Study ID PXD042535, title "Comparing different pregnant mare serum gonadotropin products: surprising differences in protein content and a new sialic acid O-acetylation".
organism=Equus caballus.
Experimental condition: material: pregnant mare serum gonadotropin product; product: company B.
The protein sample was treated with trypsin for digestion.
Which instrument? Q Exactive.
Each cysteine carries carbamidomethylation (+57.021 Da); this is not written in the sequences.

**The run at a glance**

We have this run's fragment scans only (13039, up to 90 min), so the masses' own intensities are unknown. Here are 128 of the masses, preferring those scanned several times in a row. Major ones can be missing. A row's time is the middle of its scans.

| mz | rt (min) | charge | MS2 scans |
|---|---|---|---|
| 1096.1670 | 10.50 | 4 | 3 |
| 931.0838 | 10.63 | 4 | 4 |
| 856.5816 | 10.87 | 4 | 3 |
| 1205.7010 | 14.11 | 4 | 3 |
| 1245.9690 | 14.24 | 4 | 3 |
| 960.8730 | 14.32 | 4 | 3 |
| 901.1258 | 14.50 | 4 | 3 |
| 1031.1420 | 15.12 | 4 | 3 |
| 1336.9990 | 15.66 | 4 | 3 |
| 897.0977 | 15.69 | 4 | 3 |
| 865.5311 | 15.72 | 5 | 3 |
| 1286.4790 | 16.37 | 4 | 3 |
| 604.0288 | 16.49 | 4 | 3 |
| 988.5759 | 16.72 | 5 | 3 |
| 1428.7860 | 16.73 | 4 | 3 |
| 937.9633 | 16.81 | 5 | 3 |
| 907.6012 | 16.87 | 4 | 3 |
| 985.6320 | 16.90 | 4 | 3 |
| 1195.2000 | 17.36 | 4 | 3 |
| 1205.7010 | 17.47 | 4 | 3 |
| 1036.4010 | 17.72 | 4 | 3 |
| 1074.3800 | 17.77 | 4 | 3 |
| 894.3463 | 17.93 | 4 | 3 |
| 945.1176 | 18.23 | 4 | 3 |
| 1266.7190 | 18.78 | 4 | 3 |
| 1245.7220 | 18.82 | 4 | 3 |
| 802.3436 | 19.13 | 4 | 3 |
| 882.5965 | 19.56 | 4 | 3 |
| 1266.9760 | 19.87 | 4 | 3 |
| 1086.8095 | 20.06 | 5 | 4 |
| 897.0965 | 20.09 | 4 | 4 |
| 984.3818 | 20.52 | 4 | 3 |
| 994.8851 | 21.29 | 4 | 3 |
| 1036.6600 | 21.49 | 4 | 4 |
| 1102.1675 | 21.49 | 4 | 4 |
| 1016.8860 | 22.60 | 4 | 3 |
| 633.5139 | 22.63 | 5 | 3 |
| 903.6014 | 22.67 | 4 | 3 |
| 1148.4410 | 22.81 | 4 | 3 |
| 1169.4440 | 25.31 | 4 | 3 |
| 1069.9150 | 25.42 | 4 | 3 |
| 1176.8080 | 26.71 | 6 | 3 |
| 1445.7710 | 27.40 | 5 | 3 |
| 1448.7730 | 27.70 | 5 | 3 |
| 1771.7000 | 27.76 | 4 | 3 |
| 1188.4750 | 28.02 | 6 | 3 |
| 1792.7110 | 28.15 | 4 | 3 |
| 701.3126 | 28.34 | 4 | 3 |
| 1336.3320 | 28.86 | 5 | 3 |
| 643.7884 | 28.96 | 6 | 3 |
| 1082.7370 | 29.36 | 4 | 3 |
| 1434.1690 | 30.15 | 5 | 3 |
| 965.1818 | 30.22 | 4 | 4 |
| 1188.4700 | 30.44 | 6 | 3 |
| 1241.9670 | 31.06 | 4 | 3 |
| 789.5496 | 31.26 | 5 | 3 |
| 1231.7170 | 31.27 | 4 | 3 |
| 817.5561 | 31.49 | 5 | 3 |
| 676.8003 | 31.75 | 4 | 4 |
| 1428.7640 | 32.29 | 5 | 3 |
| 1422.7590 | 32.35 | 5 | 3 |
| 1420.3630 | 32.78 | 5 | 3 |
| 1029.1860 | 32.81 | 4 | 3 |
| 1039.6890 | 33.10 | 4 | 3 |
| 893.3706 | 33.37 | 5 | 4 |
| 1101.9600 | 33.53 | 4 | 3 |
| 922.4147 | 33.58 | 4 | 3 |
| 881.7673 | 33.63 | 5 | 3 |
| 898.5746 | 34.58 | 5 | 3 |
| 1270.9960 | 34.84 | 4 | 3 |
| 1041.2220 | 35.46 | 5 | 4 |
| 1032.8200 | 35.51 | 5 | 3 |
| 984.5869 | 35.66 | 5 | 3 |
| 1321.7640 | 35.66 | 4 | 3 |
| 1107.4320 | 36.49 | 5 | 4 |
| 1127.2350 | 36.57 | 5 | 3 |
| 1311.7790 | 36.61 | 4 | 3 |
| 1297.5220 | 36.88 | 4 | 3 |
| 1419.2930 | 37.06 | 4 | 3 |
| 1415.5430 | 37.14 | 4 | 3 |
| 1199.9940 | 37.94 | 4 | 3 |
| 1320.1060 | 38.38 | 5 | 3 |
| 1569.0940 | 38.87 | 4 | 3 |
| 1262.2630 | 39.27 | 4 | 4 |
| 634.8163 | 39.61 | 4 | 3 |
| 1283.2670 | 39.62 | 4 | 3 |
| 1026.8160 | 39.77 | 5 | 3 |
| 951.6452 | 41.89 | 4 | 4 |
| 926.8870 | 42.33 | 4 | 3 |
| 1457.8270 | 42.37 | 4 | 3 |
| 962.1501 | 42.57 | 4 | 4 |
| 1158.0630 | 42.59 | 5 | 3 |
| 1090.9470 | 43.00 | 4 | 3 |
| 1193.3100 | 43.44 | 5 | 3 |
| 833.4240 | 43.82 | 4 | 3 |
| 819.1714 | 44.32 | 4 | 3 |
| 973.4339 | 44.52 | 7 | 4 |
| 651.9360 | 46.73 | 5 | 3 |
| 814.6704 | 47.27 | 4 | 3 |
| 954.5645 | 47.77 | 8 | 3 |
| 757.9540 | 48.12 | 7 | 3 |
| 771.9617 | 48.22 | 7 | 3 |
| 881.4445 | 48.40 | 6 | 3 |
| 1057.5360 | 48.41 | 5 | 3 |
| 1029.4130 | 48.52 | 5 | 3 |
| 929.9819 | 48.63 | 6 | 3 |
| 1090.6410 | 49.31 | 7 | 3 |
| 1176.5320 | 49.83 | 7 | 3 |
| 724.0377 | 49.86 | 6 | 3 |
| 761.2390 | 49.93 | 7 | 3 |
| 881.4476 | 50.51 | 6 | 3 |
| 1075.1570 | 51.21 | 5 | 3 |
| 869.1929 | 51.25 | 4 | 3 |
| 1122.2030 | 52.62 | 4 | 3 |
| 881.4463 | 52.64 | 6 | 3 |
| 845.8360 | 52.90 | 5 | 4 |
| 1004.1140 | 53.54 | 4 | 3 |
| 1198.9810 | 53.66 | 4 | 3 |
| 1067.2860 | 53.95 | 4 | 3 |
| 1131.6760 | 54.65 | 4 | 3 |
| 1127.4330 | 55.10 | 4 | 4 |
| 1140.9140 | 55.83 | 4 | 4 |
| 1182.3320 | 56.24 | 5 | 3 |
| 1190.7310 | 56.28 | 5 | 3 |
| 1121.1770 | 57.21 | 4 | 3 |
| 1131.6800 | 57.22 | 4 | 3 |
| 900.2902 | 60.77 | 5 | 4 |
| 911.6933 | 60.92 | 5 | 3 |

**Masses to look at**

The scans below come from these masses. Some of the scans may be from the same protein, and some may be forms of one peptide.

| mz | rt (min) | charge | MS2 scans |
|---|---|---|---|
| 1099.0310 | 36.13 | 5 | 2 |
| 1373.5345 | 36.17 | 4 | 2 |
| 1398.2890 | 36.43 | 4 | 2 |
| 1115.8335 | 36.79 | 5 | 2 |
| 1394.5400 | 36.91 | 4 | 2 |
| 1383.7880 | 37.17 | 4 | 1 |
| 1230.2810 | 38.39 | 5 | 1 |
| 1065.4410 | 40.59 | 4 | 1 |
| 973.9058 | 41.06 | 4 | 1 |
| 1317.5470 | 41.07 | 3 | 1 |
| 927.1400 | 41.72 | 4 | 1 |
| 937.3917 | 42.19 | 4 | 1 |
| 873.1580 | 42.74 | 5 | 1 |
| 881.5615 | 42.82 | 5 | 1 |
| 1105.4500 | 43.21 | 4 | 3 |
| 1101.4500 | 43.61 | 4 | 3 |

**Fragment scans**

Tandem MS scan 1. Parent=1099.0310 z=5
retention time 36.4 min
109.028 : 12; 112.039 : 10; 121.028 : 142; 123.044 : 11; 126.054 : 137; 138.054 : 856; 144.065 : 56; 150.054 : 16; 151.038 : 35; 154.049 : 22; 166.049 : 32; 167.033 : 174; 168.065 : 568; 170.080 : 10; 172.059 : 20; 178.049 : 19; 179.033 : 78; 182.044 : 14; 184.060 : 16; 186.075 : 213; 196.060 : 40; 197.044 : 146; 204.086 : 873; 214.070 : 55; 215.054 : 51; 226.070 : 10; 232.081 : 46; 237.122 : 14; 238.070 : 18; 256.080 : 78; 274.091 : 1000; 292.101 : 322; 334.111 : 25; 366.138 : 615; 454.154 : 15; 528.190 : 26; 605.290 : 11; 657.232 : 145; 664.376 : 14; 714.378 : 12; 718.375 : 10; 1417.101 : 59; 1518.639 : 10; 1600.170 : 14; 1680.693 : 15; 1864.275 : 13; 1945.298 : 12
Best candidate: not identified

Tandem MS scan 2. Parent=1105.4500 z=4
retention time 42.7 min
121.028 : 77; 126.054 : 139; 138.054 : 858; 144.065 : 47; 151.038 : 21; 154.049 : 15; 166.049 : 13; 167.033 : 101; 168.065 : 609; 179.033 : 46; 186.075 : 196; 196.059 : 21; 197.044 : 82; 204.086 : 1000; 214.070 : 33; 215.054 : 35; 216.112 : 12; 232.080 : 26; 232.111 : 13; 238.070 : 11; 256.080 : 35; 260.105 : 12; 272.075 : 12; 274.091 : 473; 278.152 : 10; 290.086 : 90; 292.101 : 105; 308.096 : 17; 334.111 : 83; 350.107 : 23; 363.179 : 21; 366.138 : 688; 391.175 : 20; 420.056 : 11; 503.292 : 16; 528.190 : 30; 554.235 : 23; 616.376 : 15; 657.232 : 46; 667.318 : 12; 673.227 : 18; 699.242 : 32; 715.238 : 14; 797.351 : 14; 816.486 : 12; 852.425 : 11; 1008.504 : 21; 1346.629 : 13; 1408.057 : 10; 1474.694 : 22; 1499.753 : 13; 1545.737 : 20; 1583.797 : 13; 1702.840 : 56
Best candidate: CVYN[+2918.0215]FSILTVQR at M+1, probability 90%
Identified fragments:
y4 503.292
y5 +L 616.376
y7 +SI 816.486
b2 +CV 260.105
a2 232.111
oxonium HexNAc fragment 138.054
oxonium HexNAc fragment 144.065
oxonium HexNAc-2H2O 168.065
oxonium HexNAc-H2O 186.075
oxonium HexNAc 204.086
oxonium NeuAc-H2O 274.091
oxonium NeuGc-H2O 290.086
oxonium NeuAc 292.101
oxonium NeuGc 308.096
oxonium HexHexNAc 366.138
oxonium Hex2HexNAc 528.190
oxonium HexHexNAcNeuAc 657.232
Y0 1499.753
Y1 1702.840

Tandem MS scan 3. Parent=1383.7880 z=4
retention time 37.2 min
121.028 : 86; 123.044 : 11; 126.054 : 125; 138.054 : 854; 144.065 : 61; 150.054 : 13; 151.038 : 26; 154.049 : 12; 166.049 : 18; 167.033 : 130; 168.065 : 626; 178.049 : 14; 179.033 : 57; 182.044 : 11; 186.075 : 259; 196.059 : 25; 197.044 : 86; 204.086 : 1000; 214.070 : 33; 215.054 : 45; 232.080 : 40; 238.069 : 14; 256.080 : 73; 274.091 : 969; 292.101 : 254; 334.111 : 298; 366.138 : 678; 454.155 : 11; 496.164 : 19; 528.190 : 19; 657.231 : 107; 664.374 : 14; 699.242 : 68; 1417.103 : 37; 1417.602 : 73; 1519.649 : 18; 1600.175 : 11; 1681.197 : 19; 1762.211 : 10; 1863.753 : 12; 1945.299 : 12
Best candidate: no reliable match

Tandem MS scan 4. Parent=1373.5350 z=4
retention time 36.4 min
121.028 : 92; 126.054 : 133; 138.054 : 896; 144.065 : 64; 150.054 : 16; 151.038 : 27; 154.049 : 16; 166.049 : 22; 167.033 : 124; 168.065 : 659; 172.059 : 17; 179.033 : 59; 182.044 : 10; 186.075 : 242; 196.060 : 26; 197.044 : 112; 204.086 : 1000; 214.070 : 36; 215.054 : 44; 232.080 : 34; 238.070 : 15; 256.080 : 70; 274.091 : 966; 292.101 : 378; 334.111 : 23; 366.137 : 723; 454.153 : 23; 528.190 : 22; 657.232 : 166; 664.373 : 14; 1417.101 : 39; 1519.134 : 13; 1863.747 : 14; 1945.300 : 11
Best candidate: unknown

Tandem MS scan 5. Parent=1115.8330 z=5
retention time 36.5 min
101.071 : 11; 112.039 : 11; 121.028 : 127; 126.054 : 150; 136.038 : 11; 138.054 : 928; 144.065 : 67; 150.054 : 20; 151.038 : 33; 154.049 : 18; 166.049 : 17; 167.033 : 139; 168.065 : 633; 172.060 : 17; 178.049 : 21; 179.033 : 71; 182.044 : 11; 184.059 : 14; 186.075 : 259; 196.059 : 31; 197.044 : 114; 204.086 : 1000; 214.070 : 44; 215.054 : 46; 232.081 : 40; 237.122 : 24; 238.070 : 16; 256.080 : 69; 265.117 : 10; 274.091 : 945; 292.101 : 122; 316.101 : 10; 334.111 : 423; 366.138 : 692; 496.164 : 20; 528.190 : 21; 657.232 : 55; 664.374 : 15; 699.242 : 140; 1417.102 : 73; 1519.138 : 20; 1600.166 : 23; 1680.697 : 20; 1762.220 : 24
Best candidate: unassigned

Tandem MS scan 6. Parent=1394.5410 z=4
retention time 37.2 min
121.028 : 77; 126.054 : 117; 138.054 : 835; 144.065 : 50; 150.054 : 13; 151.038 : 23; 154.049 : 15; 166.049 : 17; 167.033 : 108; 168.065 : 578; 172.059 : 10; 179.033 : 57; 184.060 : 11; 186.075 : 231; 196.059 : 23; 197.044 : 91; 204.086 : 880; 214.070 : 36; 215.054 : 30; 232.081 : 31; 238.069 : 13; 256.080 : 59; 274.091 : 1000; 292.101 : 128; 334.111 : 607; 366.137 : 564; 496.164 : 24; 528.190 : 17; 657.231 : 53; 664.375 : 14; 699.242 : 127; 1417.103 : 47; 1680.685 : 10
Best candidate: unidentified

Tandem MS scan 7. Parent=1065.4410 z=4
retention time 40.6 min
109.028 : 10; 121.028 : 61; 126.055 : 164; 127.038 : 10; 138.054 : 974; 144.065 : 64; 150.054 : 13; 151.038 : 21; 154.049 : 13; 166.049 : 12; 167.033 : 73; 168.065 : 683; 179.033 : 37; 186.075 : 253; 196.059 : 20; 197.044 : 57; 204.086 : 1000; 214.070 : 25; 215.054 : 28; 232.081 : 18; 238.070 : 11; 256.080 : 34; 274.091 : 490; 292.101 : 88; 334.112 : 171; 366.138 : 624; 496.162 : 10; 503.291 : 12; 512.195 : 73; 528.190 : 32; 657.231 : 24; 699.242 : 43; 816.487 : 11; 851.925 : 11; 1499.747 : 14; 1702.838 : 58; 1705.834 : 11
Best candidate: no confident match

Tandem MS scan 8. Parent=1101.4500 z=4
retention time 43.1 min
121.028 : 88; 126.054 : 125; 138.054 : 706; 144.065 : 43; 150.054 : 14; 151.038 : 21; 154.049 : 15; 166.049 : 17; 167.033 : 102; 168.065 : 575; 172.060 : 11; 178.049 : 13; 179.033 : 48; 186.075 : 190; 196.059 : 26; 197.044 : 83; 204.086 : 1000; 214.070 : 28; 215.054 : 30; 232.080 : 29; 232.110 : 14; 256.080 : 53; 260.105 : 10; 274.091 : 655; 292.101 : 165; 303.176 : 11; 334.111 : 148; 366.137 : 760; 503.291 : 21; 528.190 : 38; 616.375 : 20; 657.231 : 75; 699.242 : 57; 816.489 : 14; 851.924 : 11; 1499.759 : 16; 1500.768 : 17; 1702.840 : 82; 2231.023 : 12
Best candidate: CVYN[+2902.0266]FSILTVQR at M+1, probability 90%
Identified fragments:
y2 +QR 303.176
y4 +TV 503.291
y5 +L 616.375
y7 +SI 816.489
b2 +CV 260.105
a2 232.110
oxonium HexNAc fragment 138.054
oxonium HexNAc fragment 144.065
oxonium HexNAc-2H2O 168.065
oxonium HexNAc-H2O 186.075
oxonium HexNAc 204.086
oxonium NeuAc-H2O 274.091
oxonium NeuAc 292.101
oxonium HexHexNAc 366.137
oxonium Hex2HexNAc 528.190
oxonium HexHexNAcNeuAc 657.231
Y1^2+ 851.924
Y0 1499.759
Y1 1702.840
Y0 iso1 1500.768

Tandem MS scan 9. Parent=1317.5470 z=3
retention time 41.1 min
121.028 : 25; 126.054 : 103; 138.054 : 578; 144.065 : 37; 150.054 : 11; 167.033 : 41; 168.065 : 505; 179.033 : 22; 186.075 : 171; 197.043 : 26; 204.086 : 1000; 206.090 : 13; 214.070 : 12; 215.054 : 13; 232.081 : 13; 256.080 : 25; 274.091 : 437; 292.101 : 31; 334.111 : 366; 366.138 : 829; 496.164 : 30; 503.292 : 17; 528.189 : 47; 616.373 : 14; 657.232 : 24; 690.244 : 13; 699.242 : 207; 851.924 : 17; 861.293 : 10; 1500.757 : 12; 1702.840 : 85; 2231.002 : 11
Best candidate: none found

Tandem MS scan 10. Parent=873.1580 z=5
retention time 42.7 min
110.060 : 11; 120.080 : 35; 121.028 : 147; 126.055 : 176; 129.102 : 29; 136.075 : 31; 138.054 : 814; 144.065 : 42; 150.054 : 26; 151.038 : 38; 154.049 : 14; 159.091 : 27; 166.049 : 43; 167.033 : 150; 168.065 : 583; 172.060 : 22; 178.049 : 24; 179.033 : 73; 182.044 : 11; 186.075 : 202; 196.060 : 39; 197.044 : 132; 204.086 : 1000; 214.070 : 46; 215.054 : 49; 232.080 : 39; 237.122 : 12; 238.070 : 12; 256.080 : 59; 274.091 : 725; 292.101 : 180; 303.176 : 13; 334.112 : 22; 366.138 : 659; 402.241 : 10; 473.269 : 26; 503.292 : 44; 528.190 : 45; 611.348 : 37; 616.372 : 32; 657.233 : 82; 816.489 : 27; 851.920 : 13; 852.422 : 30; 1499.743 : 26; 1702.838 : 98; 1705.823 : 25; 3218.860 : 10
Best candidate: CVYN[+2861.0001]FSILTVQR at M+1, probability 90%
Identified fragments:
y2 +QR 303.176
y3 +V 402.241
y4 +T 503.292
y5 +L 616.372
y7 +SI 816.489
oxonium HexNAc fragment 138.054
oxonium HexNAc fragment 144.065
oxonium HexNAc-2H2O 168.065
oxonium HexNAc-H2O 186.075
oxonium HexNAc 204.086
oxonium NeuAc-H2O 274.091
oxonium NeuAc 292.101
oxonium HexHexNAc 366.138
oxonium Hex2HexNAc 528.190
oxonium HexHexNAcNeuAc 657.233
Y1^2+ 851.920
Y0 1499.743
Y1 1702.838
immonium F 120.080
immonium Y 136.075
Y1^2+ iso1 852.422

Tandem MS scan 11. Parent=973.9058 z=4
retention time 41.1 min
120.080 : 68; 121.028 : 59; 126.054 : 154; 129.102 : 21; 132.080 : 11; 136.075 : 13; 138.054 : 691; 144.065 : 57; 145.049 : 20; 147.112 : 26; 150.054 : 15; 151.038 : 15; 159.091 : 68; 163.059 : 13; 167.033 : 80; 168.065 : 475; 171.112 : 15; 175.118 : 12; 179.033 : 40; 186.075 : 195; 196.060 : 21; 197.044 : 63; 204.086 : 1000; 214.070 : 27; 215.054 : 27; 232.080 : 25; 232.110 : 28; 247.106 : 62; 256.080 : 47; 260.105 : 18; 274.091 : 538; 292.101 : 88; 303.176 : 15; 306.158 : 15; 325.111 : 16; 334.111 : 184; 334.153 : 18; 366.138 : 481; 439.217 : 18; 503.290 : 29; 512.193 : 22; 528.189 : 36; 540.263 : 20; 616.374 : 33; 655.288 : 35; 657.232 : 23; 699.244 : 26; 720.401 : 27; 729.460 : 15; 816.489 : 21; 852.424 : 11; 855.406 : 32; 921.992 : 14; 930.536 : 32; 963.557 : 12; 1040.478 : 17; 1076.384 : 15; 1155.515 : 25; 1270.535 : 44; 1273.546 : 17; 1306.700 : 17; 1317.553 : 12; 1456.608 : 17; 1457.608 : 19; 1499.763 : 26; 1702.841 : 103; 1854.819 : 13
Best candidate: CVYN[+2391.8569]FSILTVQR at M+1, probability 90%
Identified fragments:
y1 +R 175.118
y2 +Q 303.176
y4 +TV 503.290
y5 +L 616.374
y6 +I 729.460
y7 +S 816.489
y8 +F 963.557
b2 +CV 260.105
a2 232.110
oxonium HexNAc fragment 138.054
oxonium HexNAc fragment 144.065
oxonium HexNAc-2H2O 168.065
oxonium HexNAc-H2O 186.075
oxonium HexNAc 204.086
oxonium NeuAc-H2O 274.091
oxonium NeuAc 292.101
oxonium HexHexNAc 366.138
oxonium HexHexNAcFuc 512.193
oxonium Hex2HexNAc 528.189
oxonium HexHexNAcNeuAc 657.232
Y0 1499.763
Y1 1702.841
immonium F 120.080
immonium Y 136.075

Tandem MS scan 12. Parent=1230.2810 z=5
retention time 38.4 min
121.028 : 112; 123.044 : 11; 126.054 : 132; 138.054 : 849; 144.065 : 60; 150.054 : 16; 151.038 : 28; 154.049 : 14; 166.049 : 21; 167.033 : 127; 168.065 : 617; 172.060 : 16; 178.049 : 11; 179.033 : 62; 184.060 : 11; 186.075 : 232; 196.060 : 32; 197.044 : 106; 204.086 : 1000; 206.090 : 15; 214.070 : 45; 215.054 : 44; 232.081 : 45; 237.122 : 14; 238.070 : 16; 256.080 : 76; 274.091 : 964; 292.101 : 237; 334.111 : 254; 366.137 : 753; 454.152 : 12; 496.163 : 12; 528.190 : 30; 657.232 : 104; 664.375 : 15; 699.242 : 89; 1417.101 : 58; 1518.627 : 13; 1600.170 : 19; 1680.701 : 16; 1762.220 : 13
Best candidate: no peptide assigned

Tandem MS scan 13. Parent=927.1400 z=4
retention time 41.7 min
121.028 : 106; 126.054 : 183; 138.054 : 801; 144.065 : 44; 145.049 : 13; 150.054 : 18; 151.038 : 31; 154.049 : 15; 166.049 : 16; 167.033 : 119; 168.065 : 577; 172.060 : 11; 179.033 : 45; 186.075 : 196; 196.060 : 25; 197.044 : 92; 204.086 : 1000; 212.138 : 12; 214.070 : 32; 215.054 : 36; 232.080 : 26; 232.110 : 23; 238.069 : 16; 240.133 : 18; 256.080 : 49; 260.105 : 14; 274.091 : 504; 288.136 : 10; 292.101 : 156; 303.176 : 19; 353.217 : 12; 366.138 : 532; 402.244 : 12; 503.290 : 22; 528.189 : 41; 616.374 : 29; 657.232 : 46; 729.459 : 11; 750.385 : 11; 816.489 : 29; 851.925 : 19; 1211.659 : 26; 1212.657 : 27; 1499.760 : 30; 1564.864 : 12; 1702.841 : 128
Best candidate: CVYN[+2204.7724]FSILTVQR at M+1, probability 90%
Identified fragments:
y2 +QR 303.176
y3 +V 402.244
y4 +T 503.290
y5 +L 616.374
y6 +I 729.459
y7 +S 816.489
b2 +CV 260.105
a2 232.110
oxonium HexNAc fragment 138.054
oxonium HexNAc fragment 144.065
oxonium HexNAc-2H2O 168.065
oxonium HexNAc-H2O 186.075
oxonium HexNAc 204.086
oxonium NeuAc-H2O 274.091
oxonium NeuAc 292.101
oxonium HexHexNAc 366.138
oxonium Hex2HexNAc 528.189
oxonium HexHexNAcNeuAc 657.232
Y0^2+ 750.385
Y1^2+ 851.925
Y0 1499.760
Y1 1702.841

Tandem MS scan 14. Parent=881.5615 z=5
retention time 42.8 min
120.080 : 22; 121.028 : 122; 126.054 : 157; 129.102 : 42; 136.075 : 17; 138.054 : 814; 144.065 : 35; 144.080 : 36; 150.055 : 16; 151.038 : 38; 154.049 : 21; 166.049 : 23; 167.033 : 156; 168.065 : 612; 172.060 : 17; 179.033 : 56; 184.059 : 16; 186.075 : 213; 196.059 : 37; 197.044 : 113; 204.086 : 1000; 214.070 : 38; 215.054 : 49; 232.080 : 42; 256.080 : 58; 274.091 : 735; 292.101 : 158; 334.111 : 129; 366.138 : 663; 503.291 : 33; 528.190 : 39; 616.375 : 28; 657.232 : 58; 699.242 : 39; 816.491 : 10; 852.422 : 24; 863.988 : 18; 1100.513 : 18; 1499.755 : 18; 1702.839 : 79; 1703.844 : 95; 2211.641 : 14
Best candidate: CVYN[+2902.0266]FSILTVQR at M+2, probability 90%
Identified fragments:
y4 503.291
y5 +L 616.375
y7 +SI 816.491
oxonium HexNAc fragment 138.054
oxonium HexNAc fragment 144.065
oxonium HexNAc-2H2O 168.065
oxonium HexNAc-H2O 186.075
oxonium HexNAc 204.086
oxonium NeuAc-H2O 274.091
oxonium NeuAc 292.101
oxonium HexHexNAc 366.138
oxonium Hex2HexNAc 528.190
oxonium HexHexNAcNeuAc 657.232
Y0 1499.755
Y1 1702.839
immonium F 120.080
immonium Y 136.075
Y1 iso1 1703.844

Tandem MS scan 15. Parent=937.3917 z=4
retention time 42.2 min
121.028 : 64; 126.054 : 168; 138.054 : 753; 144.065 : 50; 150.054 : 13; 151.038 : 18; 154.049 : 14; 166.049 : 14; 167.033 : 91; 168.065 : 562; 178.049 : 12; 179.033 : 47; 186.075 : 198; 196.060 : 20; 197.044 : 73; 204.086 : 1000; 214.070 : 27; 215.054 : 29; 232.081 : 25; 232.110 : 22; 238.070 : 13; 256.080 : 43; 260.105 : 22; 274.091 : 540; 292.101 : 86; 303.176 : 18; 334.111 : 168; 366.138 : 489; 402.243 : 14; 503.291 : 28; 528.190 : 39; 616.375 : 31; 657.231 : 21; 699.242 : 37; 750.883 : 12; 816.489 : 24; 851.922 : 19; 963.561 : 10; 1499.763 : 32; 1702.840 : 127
Best candidate: CVYN[+2245.7990]FSILTVQR at M+1, probability 90%
Identified fragments:
y2 +QR 303.176
y3 +V 402.243
y4 +T 503.291
y5 +L 616.375
y7 +SI 816.489
y8 +F 963.561
b2 +CV 260.105
a2 232.110
oxonium HexNAc fragment 138.054
oxonium HexNAc fragment 144.065
oxonium HexNAc-2H2O 168.065
oxonium HexNAc-H2O 186.075
oxonium HexNAc 204.086
oxonium NeuAc-H2O 274.091
oxonium NeuAc 292.101
oxonium HexHexNAc 366.138
oxonium Hex2HexNAc 528.190
oxonium HexHexNAcNeuAc 657.231
Y1^2+ 851.922
Y0 1499.763
Y1 1702.840

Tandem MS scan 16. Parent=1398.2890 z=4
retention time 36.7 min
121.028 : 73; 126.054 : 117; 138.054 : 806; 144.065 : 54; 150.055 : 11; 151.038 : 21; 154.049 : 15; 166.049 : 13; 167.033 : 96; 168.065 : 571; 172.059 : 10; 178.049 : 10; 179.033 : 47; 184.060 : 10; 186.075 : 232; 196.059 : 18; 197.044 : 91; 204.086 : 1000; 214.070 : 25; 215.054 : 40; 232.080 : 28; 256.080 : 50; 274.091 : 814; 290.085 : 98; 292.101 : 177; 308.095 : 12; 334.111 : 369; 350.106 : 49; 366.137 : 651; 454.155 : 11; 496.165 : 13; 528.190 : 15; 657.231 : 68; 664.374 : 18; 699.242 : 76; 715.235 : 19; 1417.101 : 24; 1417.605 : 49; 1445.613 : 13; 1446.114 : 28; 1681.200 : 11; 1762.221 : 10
Best candidate: no confident match

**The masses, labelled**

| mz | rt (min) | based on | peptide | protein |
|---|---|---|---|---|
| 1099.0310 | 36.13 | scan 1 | unknown | - |
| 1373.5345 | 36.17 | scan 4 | unknown | - |
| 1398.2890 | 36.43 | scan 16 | unknown | - |
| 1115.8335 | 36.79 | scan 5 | unknown | - |
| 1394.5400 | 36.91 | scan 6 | unknown | - |
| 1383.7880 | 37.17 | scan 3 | unknown | - |
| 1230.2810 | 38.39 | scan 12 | unknown | - |
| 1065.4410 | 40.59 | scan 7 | unknown | - |
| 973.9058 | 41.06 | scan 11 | CVYN[+2391.8569]FSILTVQR at M+1 | Lipocalin/cytosolic fatty-acid binding domain-containing protein (A0A9L0RPN5) |
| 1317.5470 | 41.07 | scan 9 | unknown | - |
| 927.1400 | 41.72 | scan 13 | CVYN[+2204.7724]FSILTVQR at M+1 | Lipocalin/cytosolic fatty-acid binding domain-containing protein (A0A9L0RPN5) |
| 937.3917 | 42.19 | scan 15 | CVYN[+2245.7990]FSILTVQR at M+1 | Lipocalin/cytosolic fatty-acid binding domain-containing protein (A0A9L0RPN5) |
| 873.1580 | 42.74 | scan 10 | CVYN[+2861.0001]FSILTVQR at M+1 | Lipocalin/cytosolic fatty-acid binding domain-containing protein (A0A9L0RPN5) |
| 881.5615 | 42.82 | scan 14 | CVYN[+2902.0266]FSILTVQR at M+2 | Lipocalin/cytosolic fatty-acid binding domain-containing protein (A0A9L0RPN5) |
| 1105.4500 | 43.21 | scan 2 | CVYN[+2918.0215]FSILTVQR at M+1 | Lipocalin/cytosolic fatty-acid binding domain-containing protein (A0A9L0RPN5) |
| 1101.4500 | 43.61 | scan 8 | CVYN[+2902.0266]FSILTVQR at M+1 | Lipocalin/cytosolic fatty-acid binding domain-containing protein (A0A9L0RPN5) |